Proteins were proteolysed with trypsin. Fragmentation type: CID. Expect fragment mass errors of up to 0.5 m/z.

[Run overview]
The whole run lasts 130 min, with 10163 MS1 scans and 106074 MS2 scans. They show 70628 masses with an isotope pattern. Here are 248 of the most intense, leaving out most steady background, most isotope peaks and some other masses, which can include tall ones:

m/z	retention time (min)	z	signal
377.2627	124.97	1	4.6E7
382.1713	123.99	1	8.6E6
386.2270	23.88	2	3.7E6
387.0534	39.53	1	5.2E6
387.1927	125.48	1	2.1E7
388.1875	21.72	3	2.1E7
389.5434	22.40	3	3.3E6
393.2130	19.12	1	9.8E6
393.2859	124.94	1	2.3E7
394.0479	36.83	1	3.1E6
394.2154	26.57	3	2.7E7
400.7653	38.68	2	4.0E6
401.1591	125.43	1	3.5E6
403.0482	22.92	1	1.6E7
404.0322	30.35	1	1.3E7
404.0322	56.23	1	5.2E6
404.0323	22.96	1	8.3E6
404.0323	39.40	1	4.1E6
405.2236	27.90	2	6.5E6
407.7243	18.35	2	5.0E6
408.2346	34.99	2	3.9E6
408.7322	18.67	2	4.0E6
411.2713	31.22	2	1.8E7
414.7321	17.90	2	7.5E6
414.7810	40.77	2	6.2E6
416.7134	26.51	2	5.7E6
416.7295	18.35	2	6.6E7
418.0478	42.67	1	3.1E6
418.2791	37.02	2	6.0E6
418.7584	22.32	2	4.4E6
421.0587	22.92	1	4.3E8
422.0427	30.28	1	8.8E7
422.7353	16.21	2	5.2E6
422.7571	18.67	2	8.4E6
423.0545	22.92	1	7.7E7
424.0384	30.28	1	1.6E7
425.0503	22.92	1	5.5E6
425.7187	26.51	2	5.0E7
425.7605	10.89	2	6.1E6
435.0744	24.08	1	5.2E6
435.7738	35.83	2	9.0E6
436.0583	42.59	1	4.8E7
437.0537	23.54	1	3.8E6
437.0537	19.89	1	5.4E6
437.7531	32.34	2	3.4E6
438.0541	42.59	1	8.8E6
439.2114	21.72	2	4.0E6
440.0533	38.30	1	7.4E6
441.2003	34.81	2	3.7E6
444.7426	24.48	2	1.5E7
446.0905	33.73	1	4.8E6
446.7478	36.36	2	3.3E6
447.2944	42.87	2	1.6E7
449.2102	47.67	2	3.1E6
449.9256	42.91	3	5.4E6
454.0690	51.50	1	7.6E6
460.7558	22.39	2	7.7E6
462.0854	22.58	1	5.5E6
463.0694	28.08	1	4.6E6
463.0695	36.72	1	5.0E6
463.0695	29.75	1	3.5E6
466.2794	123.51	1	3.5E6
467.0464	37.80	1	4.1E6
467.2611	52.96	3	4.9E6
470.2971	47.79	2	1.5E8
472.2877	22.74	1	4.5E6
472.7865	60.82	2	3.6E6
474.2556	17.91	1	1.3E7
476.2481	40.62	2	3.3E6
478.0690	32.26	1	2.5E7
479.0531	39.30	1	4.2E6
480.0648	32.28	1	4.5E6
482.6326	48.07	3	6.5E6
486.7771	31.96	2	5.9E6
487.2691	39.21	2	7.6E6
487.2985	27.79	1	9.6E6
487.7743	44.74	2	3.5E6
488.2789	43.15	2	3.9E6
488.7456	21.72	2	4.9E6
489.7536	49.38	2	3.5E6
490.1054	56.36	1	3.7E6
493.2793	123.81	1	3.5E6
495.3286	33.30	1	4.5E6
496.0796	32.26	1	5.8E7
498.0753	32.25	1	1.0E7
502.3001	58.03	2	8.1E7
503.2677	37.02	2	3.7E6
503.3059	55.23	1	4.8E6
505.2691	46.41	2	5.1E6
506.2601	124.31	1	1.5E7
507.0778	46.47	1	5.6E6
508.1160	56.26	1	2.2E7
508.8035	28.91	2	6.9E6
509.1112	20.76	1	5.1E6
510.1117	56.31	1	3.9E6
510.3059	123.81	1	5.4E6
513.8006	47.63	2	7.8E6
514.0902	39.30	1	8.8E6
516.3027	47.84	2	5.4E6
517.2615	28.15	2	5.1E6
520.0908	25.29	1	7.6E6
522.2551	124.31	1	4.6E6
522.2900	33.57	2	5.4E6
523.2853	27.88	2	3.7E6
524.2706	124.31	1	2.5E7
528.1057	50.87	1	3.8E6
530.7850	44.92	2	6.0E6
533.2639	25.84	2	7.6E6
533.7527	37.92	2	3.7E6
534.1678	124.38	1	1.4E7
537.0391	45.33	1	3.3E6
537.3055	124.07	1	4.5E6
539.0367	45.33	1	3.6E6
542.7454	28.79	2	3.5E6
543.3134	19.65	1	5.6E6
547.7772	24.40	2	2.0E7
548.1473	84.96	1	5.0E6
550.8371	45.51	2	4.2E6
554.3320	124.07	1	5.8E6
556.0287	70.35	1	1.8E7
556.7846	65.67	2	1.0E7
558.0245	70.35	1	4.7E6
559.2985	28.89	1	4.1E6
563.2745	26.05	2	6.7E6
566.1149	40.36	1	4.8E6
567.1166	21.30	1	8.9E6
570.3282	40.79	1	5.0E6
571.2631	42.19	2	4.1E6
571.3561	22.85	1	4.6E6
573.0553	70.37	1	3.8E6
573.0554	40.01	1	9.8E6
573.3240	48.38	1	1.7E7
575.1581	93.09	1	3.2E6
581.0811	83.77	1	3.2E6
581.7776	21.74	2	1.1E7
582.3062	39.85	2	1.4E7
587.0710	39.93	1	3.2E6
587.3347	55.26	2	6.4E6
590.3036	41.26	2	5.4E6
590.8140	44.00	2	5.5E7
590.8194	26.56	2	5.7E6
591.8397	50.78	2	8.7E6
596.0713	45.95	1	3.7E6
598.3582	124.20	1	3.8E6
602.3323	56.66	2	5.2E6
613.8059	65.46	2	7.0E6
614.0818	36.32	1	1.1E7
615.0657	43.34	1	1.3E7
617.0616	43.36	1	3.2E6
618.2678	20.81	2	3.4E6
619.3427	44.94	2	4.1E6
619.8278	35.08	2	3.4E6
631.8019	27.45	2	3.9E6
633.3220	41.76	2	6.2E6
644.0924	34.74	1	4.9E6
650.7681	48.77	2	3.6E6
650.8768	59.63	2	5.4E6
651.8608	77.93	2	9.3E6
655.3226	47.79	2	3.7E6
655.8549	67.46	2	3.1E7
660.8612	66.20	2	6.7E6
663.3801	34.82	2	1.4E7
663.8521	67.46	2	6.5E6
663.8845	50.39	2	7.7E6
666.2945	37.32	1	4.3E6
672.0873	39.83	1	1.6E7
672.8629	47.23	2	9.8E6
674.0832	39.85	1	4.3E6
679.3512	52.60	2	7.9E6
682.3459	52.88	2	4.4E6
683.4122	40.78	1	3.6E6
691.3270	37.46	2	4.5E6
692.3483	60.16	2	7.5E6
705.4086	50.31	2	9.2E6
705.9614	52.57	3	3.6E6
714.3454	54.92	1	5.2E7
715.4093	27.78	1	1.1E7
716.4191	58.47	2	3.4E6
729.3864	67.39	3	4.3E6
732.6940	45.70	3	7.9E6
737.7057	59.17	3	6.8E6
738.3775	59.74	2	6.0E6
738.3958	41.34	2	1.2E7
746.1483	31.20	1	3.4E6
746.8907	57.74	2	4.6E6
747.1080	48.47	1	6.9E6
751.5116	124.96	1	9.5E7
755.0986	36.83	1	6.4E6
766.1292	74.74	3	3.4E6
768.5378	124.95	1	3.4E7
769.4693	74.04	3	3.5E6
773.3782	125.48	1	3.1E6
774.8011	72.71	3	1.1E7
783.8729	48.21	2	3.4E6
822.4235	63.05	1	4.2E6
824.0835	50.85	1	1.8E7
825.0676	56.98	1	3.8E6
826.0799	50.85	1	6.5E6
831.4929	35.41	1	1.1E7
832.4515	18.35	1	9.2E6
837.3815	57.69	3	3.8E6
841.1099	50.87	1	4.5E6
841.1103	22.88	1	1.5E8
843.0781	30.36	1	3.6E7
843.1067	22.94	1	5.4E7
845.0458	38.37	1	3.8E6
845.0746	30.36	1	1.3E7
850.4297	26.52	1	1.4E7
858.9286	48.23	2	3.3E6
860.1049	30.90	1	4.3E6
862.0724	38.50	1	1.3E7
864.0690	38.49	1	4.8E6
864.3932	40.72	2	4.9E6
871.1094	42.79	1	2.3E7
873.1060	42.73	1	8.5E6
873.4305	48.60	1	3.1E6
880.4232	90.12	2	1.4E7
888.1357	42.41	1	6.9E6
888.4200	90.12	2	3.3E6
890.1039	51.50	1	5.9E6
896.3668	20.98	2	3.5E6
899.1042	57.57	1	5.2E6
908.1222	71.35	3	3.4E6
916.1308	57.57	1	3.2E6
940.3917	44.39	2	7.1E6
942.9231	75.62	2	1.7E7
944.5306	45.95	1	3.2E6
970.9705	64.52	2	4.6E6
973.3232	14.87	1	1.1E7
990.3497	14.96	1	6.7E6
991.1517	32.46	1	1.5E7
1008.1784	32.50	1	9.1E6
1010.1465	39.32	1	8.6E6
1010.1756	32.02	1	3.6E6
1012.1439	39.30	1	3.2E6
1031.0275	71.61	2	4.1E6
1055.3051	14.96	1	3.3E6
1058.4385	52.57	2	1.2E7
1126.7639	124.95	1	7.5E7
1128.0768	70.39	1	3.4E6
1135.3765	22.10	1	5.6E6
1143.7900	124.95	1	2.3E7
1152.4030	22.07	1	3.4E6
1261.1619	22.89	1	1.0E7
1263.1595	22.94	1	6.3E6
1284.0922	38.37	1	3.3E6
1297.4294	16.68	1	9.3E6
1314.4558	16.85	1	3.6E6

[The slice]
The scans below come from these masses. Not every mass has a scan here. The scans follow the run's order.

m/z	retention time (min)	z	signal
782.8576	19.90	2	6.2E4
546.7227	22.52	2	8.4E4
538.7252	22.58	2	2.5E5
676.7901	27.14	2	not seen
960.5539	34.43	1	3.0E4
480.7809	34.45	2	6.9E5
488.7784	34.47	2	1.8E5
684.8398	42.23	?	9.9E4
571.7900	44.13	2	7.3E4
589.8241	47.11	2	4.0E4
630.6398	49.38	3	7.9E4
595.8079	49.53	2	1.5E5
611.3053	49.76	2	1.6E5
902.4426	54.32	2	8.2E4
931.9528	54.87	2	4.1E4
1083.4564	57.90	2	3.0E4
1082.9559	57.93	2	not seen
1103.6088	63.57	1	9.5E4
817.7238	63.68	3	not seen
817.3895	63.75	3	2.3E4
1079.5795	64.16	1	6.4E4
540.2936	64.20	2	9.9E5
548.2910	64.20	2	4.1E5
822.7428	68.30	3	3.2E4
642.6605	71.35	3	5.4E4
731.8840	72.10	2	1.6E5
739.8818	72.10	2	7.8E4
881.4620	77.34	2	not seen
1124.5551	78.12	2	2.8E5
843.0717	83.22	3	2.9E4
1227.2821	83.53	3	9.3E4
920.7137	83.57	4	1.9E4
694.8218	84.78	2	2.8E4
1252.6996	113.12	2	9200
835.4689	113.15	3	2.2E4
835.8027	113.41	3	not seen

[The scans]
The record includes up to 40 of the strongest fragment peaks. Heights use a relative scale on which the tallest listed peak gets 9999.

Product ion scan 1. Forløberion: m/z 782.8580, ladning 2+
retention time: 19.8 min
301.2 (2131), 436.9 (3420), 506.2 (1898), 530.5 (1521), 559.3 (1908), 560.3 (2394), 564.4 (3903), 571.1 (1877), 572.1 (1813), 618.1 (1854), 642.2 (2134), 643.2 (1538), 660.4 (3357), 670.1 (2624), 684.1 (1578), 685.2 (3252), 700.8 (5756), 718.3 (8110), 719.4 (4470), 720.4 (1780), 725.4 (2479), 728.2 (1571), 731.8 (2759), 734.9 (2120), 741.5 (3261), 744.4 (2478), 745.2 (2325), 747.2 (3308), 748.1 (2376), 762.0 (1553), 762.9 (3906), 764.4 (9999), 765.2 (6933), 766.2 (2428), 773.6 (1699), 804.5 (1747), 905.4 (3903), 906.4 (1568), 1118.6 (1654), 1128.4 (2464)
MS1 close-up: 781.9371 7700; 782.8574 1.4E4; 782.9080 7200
Peak identities: y3 +PGK 301.2, y6 +SGN 559.3, y8 +ST 747.2, y9 +G 804.5, y12 +NVT 1118.6, b7-NH3 744.4, b6-H2O or y7-H2O 642.2, y7 or b6 660.4, y10 or b9 905.4
Leading candidate: TTDENVTGSTSGNPGK [probable]

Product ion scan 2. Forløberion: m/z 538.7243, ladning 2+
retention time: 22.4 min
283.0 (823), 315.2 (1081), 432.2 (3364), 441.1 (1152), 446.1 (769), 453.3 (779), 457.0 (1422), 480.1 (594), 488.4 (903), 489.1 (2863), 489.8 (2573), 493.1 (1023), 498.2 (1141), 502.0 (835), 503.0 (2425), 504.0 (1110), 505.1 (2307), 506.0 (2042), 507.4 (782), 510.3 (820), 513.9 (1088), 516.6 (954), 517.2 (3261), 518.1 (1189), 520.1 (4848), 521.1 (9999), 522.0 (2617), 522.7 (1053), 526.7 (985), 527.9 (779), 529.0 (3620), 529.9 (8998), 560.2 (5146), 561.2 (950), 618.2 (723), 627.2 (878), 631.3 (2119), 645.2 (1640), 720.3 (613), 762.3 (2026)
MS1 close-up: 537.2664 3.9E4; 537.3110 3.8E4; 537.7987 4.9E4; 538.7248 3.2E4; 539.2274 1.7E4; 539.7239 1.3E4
Peak identities: y3 +PC(+57.02)R 432.2, y5 +GA 560.2, y6 +A 631.3, y7 +M 762.3, y9^2+ +PC(+57.02) 510.3, b3 +GPC(+57.02) 315.2, b4 +M 446.1, b5 +A 517.2, b7 +GA 645.2, b7-H2O 627.2, a5 489.1, precursor-H2O^2+ 529.9, b5 M+1 518.1, y5 M+1 561.2
Leading candidate: GPC(+57.02)MAGAPC(+57.02)R [secure]

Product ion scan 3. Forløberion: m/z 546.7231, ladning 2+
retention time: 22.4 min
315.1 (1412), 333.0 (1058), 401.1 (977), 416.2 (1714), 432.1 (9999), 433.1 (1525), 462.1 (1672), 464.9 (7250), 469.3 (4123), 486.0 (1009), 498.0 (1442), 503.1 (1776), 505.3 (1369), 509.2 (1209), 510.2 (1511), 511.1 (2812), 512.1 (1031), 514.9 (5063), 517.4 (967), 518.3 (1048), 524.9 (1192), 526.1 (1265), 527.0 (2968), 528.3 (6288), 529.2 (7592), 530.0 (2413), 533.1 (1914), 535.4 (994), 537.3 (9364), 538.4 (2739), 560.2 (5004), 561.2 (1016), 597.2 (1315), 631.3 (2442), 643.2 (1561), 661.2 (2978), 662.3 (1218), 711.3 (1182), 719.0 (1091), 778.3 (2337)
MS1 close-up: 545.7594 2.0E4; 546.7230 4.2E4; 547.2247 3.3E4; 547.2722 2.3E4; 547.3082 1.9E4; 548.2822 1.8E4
Against scan 2, this peptide measures about 16.00 Da heavier. Shared peaks include scan 2's b3, y3, y5 and y6. Shifted by that mass, divided by the ion's charge: scan 2's b4 to 462.1, b5 to 533.1, b7 to 661.2, y7 to 778.3, y9^2+ to 518.3.
Peak identities: y3 +PC(+57.02)R 432.1, y4 +A 503.1, y5 +G 560.2, y6 +A 631.3, y7 +M(+15.99) 778.3, y9^2+ +PC(+57.02) 518.3, b3 +GPC(+57.02) 315.1, b4 +M(+15.99) 462.1, b5 +A 533.1, b7 +GA 661.2, b7-H2O 643.2, y3 M+1 433.1, y5 M+1 561.2, b7 M+1 662.3
Leading candidate: GPC(+57.02)M(+15.99)AGAPC(+57.02)R [secure]

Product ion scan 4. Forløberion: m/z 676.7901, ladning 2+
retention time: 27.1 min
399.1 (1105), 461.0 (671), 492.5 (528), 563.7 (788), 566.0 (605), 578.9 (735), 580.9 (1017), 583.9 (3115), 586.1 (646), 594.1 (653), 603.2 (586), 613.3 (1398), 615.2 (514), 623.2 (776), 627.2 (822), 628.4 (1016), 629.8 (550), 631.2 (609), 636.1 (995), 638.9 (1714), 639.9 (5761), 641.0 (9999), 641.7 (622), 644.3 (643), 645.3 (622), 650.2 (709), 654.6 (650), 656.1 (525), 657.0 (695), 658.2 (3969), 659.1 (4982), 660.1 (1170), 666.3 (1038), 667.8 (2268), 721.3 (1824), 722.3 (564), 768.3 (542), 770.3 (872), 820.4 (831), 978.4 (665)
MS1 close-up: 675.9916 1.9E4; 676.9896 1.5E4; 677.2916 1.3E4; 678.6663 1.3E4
Peak identities: y6 650.2, y7 +A 721.3, y8 +V 820.4, y10 +SA 978.4, y12^2+ +GM 583.9, precursor-H2O^2+ 667.8, y7 M+1 722.3
Leading candidate: GEGMSAVADSGESR [probable]

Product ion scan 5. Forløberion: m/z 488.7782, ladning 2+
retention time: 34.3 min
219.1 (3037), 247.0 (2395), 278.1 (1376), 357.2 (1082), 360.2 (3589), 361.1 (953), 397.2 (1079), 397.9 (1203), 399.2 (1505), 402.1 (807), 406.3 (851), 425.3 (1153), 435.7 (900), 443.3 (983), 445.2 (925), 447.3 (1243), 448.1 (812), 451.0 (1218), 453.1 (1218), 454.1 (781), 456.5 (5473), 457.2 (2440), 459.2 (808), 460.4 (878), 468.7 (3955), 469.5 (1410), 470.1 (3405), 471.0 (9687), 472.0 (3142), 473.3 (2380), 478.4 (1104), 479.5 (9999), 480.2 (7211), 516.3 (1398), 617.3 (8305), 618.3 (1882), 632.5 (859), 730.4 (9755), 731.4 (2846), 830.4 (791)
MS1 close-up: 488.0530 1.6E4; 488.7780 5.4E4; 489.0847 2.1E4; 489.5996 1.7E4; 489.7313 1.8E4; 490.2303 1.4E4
Peak identities: y5 445.2, y6 +A 516.3, y7 +T 617.3, y8 +I 730.4, b2 +M(+15.99)V 247.0, b3 +I 360.2, b9 830.4, y4-NH3 357.2, b4-H2O 443.3, a2 219.1, precursor-H2O^2+ 479.5, b3 M+1 361.1, y7 M+1 618.3
Leading candidate: M(+15.99)VITAAGAVK [secure]

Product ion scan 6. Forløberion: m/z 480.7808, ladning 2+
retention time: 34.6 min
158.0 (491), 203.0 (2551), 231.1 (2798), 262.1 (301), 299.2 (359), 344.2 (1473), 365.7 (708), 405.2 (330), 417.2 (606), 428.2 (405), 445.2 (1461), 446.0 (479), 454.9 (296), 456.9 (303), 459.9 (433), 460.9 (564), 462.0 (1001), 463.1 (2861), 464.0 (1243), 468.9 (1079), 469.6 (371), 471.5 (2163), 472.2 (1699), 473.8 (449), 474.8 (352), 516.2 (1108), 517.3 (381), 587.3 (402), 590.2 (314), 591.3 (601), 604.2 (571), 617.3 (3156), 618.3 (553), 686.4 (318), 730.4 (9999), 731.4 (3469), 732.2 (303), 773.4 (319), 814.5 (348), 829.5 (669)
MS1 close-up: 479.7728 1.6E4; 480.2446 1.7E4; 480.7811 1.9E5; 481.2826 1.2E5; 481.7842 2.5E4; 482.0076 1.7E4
Compared with scan 5, the neutral mass is about 15.99 Da lighter. Shared peaks include scan 5's y7 and y8. Moved by the same mass: scan 5's b2 to 231.1, b3 to 344.2, b9 to 814.5.
Peak identities: y7 617.3, y8 +I 730.4, y8^2+ 365.7, y9 +V 829.5, b2 +MV 231.1, b3 +I 344.2, b6 +TAA 587.3, b9 +GAV 814.5, y3-H2O 299.2, y5-NH3 428.2, a2 203.0, a4 417.2, b4 or y5 445.2, b5 or y6 516.2, y7 M+1 618.3, y8 M+1 731.4
Leading candidate: MVITAAGAVK [secure]

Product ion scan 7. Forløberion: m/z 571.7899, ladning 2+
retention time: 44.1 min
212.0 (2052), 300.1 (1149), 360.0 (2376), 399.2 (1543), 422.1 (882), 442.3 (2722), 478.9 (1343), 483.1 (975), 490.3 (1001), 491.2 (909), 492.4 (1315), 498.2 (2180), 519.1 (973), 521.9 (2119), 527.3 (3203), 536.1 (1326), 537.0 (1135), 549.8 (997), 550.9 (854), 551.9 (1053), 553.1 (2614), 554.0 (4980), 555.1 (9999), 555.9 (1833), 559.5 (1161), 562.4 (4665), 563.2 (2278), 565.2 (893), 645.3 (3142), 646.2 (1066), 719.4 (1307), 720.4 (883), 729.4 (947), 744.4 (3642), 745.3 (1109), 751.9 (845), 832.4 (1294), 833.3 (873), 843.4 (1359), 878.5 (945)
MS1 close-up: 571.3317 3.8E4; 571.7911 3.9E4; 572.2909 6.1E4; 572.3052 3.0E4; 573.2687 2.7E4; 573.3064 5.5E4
Peak identities: y5 645.3, y6 +V 744.4, y7 +V 843.4, y8^2+ +L 478.9, b3 +GEL 300.1, b4 +V 399.2, b5 +V 498.2, precursor-H2O^2+ 562.4, y5 M+1 646.2, y6 M+1 745.3
Leading candidate: GELVVGYYDK [secure]

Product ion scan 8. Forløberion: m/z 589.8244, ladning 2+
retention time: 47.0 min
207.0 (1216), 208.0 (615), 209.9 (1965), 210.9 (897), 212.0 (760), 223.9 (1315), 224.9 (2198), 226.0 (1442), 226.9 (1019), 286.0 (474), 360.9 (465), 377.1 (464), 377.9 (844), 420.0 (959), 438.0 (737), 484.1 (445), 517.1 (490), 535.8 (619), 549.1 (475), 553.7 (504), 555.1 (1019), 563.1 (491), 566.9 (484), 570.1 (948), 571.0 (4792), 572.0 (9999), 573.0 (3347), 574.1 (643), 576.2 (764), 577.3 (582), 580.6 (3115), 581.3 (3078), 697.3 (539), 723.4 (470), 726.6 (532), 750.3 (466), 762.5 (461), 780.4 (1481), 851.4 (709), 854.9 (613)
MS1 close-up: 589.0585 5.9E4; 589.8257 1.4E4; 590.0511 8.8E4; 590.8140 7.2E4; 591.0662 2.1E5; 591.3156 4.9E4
Peak identities: y6 723.4, y7 +G 780.4, b3 +LGD 286.0, y7-H2O 762.5, precursor-H2O^2+ 580.6
Leading candidate: LGDLGTYVVNK [probable]

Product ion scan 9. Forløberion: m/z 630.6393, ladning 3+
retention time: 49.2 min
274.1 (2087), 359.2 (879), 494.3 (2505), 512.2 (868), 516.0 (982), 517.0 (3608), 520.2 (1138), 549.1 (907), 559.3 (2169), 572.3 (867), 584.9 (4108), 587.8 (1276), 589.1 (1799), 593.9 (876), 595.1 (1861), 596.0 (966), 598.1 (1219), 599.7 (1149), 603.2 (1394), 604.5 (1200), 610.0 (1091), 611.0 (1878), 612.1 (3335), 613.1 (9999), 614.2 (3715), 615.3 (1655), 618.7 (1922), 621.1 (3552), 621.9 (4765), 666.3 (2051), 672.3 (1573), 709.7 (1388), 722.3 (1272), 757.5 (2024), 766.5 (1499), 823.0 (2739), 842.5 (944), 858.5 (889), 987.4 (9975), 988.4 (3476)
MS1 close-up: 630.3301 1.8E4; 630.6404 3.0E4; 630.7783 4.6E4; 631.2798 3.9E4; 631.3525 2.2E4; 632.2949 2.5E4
Peak identities: y3 +LAR 359.2, y5 +SL 559.3, y6 +Y 722.3, b5 611.0, b9^2+ 520.2, b10^2+ +E 584.9, b11^2+ +Y 666.3, b12^2+ +S 709.7, b13^2+ +L 766.5, b14^2+ or b7 823.0, b15^2+ or y15-H2O^2+ 858.5
Leading candidate: RPMPEPDSEEYSLLAR [secure]

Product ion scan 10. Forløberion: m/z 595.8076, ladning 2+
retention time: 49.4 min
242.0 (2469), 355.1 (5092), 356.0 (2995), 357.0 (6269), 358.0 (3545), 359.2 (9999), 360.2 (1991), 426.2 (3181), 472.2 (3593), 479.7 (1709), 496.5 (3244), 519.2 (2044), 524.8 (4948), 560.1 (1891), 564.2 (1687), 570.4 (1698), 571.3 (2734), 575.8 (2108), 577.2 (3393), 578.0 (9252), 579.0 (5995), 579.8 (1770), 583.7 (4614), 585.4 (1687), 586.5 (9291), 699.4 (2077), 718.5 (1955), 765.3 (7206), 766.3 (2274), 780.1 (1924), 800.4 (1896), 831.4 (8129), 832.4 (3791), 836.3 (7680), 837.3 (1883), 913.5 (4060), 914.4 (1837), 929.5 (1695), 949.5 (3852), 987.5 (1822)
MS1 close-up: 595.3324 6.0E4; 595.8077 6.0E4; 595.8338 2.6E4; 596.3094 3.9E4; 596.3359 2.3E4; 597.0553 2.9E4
Peak identities: y5 519.2, y7 +DM 765.3, y8 +A 836.3, y9 +L 949.5, y10^2+ +V 524.8, y11^2+ +A 560.1, b3 +AAV 242.0, b4 +L 355.1, b5 +A 426.2, b10 987.5, precursor-H2O^2+ 586.5, y7 M+1 766.3, y8 M+1 837.3
Leading candidate: AAVLADMDSIGK [secure]

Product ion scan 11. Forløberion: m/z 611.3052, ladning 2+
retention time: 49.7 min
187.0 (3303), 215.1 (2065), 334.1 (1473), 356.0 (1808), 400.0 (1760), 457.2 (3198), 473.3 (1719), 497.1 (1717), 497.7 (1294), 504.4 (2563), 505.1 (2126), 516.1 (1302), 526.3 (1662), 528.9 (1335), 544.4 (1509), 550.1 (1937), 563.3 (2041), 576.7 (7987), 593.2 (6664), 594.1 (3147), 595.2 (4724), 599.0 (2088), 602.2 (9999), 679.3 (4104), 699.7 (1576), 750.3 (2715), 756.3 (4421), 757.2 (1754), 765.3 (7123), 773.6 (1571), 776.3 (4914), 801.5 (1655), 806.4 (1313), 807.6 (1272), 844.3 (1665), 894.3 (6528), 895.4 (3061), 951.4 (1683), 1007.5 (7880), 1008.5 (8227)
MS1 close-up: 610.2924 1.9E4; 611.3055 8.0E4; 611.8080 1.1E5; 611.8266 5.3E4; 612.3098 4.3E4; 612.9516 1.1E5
Peak identities: y7 765.3, y8 +E 894.3, y9 +L 1007.5, y9^2+ 504.4, b2 +TL 215.1, b4 +LE 457.2, a2 187.0, precursor-H2O^2+ 602.2, y8 M+1 895.4
Leading candidate: TLLEGVDMTDK [probable]

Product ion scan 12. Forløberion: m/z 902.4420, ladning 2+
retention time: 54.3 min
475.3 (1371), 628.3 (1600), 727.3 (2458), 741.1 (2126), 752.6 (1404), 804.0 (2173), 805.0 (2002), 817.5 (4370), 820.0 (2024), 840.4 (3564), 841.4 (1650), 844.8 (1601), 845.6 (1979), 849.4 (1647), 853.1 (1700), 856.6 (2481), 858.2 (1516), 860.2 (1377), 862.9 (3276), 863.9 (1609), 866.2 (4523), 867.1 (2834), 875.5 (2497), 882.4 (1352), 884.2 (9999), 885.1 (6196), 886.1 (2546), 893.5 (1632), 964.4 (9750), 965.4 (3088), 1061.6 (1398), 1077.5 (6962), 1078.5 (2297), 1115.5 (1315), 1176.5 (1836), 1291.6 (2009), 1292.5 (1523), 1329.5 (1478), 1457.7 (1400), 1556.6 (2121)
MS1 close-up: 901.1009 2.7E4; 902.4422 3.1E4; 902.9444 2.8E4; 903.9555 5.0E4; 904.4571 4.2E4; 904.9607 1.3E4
Peak identities: y4 475.3, y7 +C(+57.02)DV 849.4, y8 +D 964.4, y9 +I 1077.5, y10 +V 1176.5, y11 +D 1291.6, y15^2+ 817.5, b7 628.3, b8 +V 727.3, b9 +I 840.4, b11 +DC(+57.02) 1115.5, b13 +DV 1329.5, b14 +Q 1457.7, b15 +V 1556.6, precursor-H2O^2+ 893.5, b9 M+1 841.4, y8 M+1 965.4, y9 M+1 1078.5, y11 M+1 1292.5
Leading candidate: AVVDGADVIDC(+57.02)DVQVTK [secure]

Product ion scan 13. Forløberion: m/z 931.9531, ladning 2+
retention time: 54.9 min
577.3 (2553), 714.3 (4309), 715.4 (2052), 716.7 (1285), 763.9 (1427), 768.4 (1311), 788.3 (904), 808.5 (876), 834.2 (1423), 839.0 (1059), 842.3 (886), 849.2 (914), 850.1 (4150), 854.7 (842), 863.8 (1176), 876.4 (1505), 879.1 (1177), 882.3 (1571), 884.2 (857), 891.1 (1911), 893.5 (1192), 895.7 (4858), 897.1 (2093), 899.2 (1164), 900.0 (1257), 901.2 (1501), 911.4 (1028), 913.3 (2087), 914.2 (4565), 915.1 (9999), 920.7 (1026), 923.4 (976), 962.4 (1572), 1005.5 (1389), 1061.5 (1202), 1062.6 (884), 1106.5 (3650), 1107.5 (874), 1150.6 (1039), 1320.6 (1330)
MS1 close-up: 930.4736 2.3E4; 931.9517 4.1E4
Peak identities: y5 577.3, y8 +EAV 876.4, y9 +E 1005.5, y10 +T 1106.5, y12 +DV 1320.6, y10 M+1 1107.5
Leading candidate: LGENEDVTEEAVSTTLR [probable]

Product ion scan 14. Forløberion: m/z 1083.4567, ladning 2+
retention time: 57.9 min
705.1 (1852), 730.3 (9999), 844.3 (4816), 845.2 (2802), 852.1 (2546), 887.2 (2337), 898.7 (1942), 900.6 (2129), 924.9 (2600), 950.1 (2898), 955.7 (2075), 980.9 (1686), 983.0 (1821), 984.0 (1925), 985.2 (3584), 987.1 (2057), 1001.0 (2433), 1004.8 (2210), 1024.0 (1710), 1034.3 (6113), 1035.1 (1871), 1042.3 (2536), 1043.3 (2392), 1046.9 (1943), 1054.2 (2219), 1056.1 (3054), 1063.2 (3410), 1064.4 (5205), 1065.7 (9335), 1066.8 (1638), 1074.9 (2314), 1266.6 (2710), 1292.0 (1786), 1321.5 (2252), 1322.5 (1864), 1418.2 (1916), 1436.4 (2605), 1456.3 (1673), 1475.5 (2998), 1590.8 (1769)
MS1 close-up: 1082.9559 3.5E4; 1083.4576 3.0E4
Peak identities: y7 730.3, y8 +N 844.3, y15^2+ 852.1, b10 1321.5, y8 M+1 845.2, b10 M+1 1322.5
Leading candidate: WEFIDEEQDENPNAASDR as its M+1 isotope [uncertain]

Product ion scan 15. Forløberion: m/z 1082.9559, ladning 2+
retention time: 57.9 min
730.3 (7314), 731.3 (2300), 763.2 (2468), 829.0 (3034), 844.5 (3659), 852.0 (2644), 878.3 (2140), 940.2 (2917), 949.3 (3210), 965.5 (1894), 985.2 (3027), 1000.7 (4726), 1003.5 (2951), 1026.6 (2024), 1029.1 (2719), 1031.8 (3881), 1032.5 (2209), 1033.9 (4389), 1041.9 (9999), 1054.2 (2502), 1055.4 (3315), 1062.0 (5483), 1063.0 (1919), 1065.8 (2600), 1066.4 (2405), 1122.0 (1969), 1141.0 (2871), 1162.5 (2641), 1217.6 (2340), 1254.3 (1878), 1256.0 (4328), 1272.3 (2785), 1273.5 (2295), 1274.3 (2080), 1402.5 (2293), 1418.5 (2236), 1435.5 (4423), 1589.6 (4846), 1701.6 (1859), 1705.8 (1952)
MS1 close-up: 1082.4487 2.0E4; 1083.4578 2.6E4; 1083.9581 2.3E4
Peak identities: y7 730.3, y8 +N 844.5, y14 1589.6, y15^2+ +I 852.0, b7 949.3, b11 1435.5, b11-NH3 1418.5, y7 M+1 731.3
Leading candidate: WEFIDEEQDENPNAASDR [probable]

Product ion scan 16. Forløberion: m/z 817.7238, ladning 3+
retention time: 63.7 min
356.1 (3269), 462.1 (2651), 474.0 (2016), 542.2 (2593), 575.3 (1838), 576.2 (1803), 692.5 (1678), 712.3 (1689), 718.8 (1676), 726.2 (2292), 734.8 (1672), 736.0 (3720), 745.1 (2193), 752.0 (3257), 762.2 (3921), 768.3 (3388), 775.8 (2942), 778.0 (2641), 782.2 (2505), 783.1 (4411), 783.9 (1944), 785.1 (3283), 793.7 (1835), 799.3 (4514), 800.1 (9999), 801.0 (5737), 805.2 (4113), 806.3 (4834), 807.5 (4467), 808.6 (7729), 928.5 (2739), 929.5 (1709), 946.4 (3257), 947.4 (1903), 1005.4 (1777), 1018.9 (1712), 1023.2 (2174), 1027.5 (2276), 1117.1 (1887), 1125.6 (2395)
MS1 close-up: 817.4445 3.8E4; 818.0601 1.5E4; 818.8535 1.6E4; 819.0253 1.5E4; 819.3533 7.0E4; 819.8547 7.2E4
Peak identities: y10 946.4, y10^2+ 474.0, y14^2+ 712.3, y15^2+ +V 762.2, y20^2+ 1018.9, y22^2+ +VD 1125.6, b9 928.5, b10 +V 1027.5, b20^2+ 1023.2, b9 M+1 929.5, y10 M+1 947.4
Leading candidate: SIVDPSTEVVFSENPDSAAVDSGK as its M+1 isotope [probable]

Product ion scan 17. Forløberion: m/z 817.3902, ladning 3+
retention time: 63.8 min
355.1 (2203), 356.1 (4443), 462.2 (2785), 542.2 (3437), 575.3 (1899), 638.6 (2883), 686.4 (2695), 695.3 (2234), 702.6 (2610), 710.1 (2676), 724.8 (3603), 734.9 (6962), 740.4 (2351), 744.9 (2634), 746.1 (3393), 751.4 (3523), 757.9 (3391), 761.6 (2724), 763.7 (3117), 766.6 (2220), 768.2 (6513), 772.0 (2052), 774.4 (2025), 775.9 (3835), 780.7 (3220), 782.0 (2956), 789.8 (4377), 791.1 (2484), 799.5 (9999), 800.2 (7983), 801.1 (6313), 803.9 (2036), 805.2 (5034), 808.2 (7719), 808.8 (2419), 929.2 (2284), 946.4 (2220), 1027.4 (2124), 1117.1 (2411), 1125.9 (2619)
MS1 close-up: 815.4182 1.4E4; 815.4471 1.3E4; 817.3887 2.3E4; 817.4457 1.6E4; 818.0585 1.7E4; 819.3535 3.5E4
Peak identities: y10 946.4, y13^2+ +SEN 638.6, y22^2+ 1125.9, b10 1027.4, b18-H2O^2+ 929.2
Leading candidate: SIVDPSTEVVFSENPDSAAVDSGK [uncertain]

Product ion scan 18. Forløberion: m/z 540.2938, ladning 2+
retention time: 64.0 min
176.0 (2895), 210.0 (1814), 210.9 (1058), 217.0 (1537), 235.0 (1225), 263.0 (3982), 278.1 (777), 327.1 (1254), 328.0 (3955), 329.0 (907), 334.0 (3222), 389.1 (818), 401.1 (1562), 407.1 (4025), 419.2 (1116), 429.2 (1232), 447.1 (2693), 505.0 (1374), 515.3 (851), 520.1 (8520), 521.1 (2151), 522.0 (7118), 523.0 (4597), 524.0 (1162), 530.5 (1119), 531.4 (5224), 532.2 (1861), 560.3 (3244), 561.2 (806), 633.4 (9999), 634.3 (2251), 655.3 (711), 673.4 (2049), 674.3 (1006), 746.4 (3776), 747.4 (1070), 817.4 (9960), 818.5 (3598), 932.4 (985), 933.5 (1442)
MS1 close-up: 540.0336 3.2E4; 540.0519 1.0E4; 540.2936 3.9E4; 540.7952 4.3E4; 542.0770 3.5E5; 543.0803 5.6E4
Peak identities: y2 +MK 278.1, y3 +E 407.1, y4 +I 520.1, y5 +L 633.4, y6 +L 746.4, y7 +A 817.4, y8 +D 932.4, b2 +FD 263.0, b3 +A 334.0, b4 +L 447.1, b5 +L 560.3, b6 +I 673.4, b8 +EM 933.5, y3-H2O 389.1, b4-H2O 429.2, b6-H2O 655.3, a2 235.0, a4 419.2, precursor-H2O^2+ 531.4, y4 M+1 521.1, b5 M+1 561.2, y5 M+1 634.3, b6 M+1 674.3, y6 M+1 747.4, y7 M+1 818.5
Leading candidate: FDALLIEMK [secure]

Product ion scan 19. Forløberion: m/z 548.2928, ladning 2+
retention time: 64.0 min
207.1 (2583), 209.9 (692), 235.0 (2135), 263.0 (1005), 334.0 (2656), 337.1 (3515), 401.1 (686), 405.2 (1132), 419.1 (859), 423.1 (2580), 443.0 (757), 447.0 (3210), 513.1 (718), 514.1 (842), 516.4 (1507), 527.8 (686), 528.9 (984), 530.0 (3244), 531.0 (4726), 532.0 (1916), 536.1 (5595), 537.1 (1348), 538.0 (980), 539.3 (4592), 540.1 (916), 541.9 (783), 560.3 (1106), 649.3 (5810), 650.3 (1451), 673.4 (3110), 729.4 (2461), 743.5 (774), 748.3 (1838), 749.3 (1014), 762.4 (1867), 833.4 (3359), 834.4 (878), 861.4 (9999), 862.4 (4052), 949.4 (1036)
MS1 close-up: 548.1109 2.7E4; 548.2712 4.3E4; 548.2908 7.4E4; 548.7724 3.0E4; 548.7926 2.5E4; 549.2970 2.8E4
Against scan 18, this peptide measures about 16.00 Da heavier. The peaks in common include scan 18's b2, b3, b5 and b6. Moved by the same mass: scan 18's b8 to 949.4, y3 to 423.1, y4 to 536.1, y5 to 649.3, y6 to 762.4.
Peak identities: y3 +EM(+15.99)K 423.1, y4 +I 536.1, y5 +L 649.3, y6 +L 762.4, y7 +A 833.4, b2 +FD 263.0, b3 +A 334.0, b5 +LL 560.3, b6 +I 673.4, b8 +EM(+15.99) 949.4, y3-H2O 405.2, a2 235.0, precursor-H2O^2+ 539.3, y4 M+1 537.1, y5 M+1 650.3, y7 M+1 834.4
Leading candidate: FDALLIEM(+15.99)K [secure]

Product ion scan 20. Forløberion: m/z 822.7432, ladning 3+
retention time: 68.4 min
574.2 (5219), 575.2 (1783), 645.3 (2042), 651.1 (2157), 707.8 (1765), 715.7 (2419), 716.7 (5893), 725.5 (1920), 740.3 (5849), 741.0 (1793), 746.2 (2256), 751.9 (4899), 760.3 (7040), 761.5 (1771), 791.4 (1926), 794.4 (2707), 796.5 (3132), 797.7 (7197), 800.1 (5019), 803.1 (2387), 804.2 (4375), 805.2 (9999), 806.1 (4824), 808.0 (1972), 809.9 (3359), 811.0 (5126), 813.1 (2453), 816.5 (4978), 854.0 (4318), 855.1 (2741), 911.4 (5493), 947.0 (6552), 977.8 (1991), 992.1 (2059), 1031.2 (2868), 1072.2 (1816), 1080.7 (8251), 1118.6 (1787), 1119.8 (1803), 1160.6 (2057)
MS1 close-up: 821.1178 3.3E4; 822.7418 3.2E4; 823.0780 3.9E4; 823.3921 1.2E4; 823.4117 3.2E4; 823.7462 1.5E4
Peak identities: y5 574.2, y6 +A 645.3, y7 +D 760.3, b13^2+ 740.3, b14^2+ +D 797.7, b15^2+ +L 854.0, b16^2+ +D 911.4, b17^2+ +A 947.0, b19^2+ +PA 1031.2, b20^2+ +V 1080.7, b21^2+ +C(+57.02) 1160.6, y5 M+1 575.2, y7 M+1 761.5
Leading candidate: NPALGHPIEYIC(+57.02)LDLDAPAVC(+57.02)K [probable]

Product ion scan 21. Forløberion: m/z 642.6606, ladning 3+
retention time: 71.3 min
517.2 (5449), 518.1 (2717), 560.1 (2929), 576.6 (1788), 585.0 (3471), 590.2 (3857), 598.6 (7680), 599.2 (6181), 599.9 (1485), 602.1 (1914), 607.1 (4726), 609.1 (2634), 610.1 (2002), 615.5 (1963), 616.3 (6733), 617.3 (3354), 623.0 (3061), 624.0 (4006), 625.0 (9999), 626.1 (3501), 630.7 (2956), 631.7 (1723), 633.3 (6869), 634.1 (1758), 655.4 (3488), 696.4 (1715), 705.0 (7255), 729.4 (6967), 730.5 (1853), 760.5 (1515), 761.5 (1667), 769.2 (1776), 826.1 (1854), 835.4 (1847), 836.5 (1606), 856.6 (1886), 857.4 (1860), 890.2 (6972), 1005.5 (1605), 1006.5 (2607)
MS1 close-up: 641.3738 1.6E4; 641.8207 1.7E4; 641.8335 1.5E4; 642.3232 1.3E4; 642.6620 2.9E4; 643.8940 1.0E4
Peak identities: y4 517.2, y5 +V 616.3, y6 +L 729.4, y8 +NY 1006.5, b9^2+ 598.6, b10^2+ +L 655.4, b11^2+ +V 705.0, b12^2+ +E 769.2, b13^2+ +L 826.1, b14^2+ +Q 890.2, b12-H2O^2+ 760.5, y5 M+1 617.3, y6 M+1 730.5
Leading candidate: EREDLFENYLVELQK as its M+1 isotope [secure]

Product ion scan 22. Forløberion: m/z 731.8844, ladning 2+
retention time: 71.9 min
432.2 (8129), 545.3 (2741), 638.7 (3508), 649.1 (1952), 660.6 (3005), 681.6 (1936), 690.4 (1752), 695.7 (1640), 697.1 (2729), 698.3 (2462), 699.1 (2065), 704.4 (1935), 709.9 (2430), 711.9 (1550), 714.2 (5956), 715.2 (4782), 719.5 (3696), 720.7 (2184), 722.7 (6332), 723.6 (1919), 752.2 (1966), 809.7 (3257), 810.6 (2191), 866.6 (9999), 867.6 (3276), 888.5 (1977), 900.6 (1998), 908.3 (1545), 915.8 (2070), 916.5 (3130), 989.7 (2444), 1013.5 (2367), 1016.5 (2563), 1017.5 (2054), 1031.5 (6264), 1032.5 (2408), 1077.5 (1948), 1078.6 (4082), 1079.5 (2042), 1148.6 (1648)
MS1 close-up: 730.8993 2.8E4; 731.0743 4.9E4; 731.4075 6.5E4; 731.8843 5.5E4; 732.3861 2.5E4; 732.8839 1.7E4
Peak identities: y4 432.2, y5 +I 545.3, y8 +ETL 888.5, y10 +GA 1016.5, b7 704.4, b10 +TLI 1031.5, b10-H2O 1013.5, precursor-H2O^2+ 722.7, y10 M+1 1017.5, b10 M+1 1032.5
Leading candidate: FGLEGAETLIPGMK [probable]

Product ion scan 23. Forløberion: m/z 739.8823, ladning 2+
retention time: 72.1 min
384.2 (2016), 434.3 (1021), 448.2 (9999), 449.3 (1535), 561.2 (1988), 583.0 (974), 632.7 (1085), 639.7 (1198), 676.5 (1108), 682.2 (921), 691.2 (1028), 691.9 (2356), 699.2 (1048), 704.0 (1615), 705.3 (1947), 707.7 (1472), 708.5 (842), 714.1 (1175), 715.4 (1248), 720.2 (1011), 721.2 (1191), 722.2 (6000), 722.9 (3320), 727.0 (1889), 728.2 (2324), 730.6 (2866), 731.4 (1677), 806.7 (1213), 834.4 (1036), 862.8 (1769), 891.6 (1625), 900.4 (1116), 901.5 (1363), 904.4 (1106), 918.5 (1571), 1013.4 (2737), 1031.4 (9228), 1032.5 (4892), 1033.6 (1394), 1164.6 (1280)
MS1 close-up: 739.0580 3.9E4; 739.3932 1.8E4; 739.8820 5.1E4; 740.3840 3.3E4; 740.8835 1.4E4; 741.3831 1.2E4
Compared with scan 22, the neutral mass is about 16.00 Da heavier. Recurring here: that scan's b10. Moved by the same mass: that scan's y4 to 448.2, y5 to 561.2, y8 to 904.4, y10 to 1032.5.
Peak identities: y4 448.2, y5 +I 561.2, y8 +ETL 904.4, y10 +GA 1032.5, b9 918.5, b10 +I 1031.4, b9-H2O 900.4, b10-H2O 1013.4, y4 M+1 449.3, y10 M+1 1033.6
Leading candidate: FGLEGAETLIPGM(+15.99)K [probable]

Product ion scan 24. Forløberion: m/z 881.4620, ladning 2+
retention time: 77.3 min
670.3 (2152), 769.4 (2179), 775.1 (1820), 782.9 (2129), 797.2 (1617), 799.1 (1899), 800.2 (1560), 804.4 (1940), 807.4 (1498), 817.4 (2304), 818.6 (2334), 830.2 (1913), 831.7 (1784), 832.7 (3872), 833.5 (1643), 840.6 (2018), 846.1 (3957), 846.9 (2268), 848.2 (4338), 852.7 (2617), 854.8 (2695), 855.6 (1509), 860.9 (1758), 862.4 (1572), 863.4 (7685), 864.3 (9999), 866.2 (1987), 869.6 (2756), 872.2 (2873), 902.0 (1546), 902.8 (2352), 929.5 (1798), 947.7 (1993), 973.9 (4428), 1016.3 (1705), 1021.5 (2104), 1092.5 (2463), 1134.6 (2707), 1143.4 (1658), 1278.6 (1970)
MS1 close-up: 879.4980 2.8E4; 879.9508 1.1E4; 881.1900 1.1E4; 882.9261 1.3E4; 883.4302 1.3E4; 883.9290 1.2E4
Peak identities: y6 670.3, y10 1134.6, y12 +SG 1278.6, b10 929.5, b11 +Y 1092.5
Leading candidate: DAIALSGGPFYPVELGR [probable]

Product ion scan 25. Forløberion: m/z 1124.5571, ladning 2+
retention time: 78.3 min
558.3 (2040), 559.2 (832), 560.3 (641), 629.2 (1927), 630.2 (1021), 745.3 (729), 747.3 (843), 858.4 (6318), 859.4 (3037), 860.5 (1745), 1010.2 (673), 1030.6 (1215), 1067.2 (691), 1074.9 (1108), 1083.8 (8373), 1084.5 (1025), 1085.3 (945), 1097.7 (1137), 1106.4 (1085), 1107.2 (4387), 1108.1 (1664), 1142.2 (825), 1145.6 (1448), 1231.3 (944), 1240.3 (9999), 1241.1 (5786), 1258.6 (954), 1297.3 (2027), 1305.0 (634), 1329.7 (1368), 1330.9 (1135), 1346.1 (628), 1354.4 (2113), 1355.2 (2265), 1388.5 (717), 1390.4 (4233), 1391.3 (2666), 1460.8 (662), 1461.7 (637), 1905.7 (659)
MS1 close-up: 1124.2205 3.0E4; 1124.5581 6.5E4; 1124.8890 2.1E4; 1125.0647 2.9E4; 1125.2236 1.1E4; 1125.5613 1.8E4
Peak identities: y7 747.3, y8 +L 860.5, y10 +GI 1030.6, y11 +D 1145.6, y12 +L 1258.6, y13 +A 1329.7, y14 +M 1460.8, b14 1388.5, b19 1905.7, y13 M+1 1330.9, y14 M+1 1461.7
Leading candidate: SVEEASNAMALDGILFEGAPVK [probable]

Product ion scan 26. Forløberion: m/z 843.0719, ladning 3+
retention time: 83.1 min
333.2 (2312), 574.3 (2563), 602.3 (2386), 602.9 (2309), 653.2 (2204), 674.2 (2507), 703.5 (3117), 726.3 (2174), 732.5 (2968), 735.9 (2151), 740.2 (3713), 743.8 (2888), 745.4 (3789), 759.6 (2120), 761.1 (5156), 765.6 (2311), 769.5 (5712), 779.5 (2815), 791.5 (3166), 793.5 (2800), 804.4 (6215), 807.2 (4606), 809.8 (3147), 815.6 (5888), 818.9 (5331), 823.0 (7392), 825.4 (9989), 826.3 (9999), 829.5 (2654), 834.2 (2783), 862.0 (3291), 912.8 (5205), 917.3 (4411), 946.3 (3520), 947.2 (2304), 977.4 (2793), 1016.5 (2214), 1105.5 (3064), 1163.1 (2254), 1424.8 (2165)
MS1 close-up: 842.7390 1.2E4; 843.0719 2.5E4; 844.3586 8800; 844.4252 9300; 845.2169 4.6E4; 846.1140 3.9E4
Peak identities: y3 +EGK 333.2, y5 +LQ 574.3, y6 +E 703.5, y8 +NE 946.3, y11^2+ +TGV 602.3, y16^2+ 862.0, b8 804.4, b14 1424.8, b18^2+ 912.8, b19^2+ +E 977.4, y15-H2O^2+ 779.5, b7-NH3 674.2, b11-H2O 1105.5, b13-H2O^2+ 653.2, b15-H2O^2+ 732.5, y8 M+1 947.2
Leading candidate: DVGGQFSLFDGSITGVNEELQEGK as its M+1 isotope [probable]

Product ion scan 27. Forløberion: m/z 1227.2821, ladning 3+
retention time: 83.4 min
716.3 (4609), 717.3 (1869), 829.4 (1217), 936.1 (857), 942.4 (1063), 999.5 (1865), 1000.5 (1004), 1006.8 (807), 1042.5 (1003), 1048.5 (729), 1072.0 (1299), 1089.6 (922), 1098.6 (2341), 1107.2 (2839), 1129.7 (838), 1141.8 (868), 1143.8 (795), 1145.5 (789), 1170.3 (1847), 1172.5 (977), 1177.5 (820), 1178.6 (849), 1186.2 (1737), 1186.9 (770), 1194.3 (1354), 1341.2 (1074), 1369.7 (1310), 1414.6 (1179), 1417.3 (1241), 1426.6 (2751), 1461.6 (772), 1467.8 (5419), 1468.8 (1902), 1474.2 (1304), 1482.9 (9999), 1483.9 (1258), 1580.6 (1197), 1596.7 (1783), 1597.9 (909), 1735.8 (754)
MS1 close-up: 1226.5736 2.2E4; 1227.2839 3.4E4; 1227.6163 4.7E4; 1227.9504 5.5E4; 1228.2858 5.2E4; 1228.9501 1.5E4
Peak identities: y6 716.3, y7 +L 829.4, y9 +GL 999.5, y13 1467.8, y14 +E 1596.7, b19^2+ 1042.5, b24^2+ 1341.2, b25^2+ +G 1369.7, b26^2+ +L 1426.6, b27^2+ +L 1482.9, b26-H2O^2+ 1417.3, y8 or y16^2+ 942.4, y19^2+ or b20^2+ 1107.2, b15 or y28^2+ 1580.6, y6 M+1 717.3, y9 M+1 1000.5, y13 M+1 1468.8, y14 M+1 1597.9
Leading candidate: IVGLHQNTATESTDITDTWEPLEEGLLPLETTR [probable]

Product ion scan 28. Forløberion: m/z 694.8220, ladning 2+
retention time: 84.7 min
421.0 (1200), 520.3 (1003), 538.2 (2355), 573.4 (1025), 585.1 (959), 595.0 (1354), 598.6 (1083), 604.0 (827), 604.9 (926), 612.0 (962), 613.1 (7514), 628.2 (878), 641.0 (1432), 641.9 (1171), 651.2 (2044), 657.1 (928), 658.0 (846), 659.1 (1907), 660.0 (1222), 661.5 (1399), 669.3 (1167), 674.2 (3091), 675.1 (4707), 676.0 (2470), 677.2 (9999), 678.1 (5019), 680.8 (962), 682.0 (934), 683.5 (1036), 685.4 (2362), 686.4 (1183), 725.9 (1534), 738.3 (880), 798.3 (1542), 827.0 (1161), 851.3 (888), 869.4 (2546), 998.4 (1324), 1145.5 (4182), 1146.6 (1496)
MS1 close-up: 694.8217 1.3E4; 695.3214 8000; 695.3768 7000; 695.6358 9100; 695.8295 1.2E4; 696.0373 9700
Peak identities: y4 538.2, y5 +L 651.2, y6 +F 798.3, y7 +A 869.4, y8 +E 998.4, y9 +F 1145.5, y9^2+ 573.4, b6 738.3, b7 +L 851.3, b4 or y4-H2O 520.3, y9 M+1 1146.6
Leading candidate: DQFEAFLDEFK [secure]

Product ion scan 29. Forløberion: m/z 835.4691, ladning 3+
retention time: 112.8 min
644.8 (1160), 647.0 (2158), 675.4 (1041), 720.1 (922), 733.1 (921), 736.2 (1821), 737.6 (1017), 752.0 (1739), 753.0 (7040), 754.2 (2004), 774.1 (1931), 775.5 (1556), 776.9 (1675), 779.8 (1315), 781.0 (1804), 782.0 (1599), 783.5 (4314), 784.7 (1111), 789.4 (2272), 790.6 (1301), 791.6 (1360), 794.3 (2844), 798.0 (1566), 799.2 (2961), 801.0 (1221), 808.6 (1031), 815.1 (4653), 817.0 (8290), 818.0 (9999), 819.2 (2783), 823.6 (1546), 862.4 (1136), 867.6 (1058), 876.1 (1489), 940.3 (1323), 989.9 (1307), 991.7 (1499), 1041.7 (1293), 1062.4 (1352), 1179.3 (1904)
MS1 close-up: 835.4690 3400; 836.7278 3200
Peak identities: y7 789.4, y14^2+ 783.5, y17^2+ +ELA 940.3, y18^2+ +V 989.9, b8 867.6, b22^2+ 1179.3, y7 M+1 790.6
Leading candidate: AIEVLVELASLQTSFLTLDEAIK as its M+1 isotope [uncertain]

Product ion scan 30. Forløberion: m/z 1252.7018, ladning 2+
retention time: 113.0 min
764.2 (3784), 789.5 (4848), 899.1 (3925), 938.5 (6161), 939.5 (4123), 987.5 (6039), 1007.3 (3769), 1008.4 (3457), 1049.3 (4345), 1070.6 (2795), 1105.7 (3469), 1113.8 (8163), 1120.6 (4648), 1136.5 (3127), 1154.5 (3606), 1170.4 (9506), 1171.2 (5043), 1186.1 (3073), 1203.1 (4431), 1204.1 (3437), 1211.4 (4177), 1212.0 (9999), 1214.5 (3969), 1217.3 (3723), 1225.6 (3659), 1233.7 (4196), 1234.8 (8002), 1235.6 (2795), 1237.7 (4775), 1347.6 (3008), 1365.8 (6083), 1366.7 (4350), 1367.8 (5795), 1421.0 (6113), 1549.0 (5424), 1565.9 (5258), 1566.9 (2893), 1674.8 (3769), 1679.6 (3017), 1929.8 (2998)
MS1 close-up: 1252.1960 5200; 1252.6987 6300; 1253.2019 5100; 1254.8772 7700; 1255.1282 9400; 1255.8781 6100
Peak identities: y7 789.5, y10 +SFL 1136.5, y11 +T 1237.7, y12 +Q 1365.8, y14 +SL 1565.9, b9 938.5, b13 1367.8, b9 M+1 939.5, y12 M+1 1366.7, y14 M+1 1566.9
Leading candidate: AIEVLVELASLQTSFLTLDEAIK as its M+1 isotope [favoured]; else AVELLVELASLQTSFLTLDEAIK as its M+1 isotope [outside chance]

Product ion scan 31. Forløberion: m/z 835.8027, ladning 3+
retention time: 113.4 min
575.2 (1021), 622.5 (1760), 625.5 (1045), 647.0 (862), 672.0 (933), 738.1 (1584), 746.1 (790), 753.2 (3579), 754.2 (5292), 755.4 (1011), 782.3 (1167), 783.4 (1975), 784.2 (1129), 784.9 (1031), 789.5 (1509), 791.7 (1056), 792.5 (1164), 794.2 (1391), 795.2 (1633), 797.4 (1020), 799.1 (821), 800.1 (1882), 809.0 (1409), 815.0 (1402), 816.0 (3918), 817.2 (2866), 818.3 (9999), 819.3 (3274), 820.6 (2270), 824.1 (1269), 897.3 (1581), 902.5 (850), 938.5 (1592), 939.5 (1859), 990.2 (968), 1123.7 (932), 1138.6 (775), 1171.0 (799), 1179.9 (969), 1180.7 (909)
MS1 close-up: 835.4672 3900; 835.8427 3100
Peak identities: y5 575.2, y7 +TL 789.5, y8 +L 902.5, y14^2+ 783.4, b6 625.5, b7 +E 754.2, b9 +LA 938.5, b11 +SL 1138.6, b15-H2O^2+ 792.5
Leading candidate: AIEVLVELASLQTSFLTLDEAIK as its M+2 isotope [favoured]; else AVELLVELASLQTSFLTLDEAIK as its M+2 isotope [outside chance]

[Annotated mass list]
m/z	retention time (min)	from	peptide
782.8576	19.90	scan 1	TTDENVTGSTSGNPGK
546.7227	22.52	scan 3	GPC(+57.02)M(+15.99)AGAPC(+57.02)R
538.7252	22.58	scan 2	GPC(+57.02)MAGAPC(+57.02)R
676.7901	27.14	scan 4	GEGMSAVADSGESR
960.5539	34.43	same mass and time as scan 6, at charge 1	MVITAAGAVK
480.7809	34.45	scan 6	MVITAAGAVK
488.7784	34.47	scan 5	M(+15.99)VITAAGAVK
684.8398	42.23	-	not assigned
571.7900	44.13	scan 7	GELVVGYYDK
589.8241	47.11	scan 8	LGDLGTYVVNK
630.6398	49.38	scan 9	RPMPEPDSEEYSLLAR
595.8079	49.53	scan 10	AAVLADMDSIGK
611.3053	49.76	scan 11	TLLEGVDMTDK
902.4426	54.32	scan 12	AVVDGADVIDC(+57.02)DVQVTK
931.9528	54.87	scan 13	LGENEDVTEEAVSTTLR
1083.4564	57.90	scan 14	WEFIDEEQDENPNAASDR as its M+1 isotope (uncertain)
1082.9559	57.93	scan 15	WEFIDEEQDENPNAASDR
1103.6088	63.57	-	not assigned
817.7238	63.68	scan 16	SIVDPSTEVVFSENPDSAAVDSGK as its M+1 isotope
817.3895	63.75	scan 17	SIVDPSTEVVFSENPDSAAVDSGK (uncertain)
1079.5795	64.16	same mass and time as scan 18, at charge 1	FDALLIEMK
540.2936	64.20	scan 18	FDALLIEMK
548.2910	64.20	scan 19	FDALLIEM(+15.99)K
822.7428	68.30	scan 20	NPALGHPIEYIC(+57.02)LDLDAPAVC(+57.02)K
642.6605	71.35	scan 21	EREDLFENYLVELQK as its M+1 isotope
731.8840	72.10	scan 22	FGLEGAETLIPGMK
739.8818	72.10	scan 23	FGLEGAETLIPGM(+15.99)K
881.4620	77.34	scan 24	DAIALSGGPFYPVELGR
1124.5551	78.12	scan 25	SVEEASNAMALDGILFEGAPVK
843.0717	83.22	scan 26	DVGGQFSLFDGSITGVNEELQEGK as its M+1 isotope
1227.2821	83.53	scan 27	IVGLHQNTATESTDITDTWEPLEEGLLPLETTR
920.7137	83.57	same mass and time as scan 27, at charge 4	IVGLHQNTATESTDITDTWEPLEEGLLPLETTR
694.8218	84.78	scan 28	DQFEAFLDEFK
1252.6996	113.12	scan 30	AIEVLVELASLQTSFLTLDEAIK as its M+1 isotope (uncertain)
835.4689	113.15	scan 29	AIEVLVELASLQTSFLTLDEAIK as its M+1 isotope (uncertain)
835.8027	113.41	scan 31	AIEVLVELASLQTSFLTLDEAIK as its M+2 isotope (uncertain)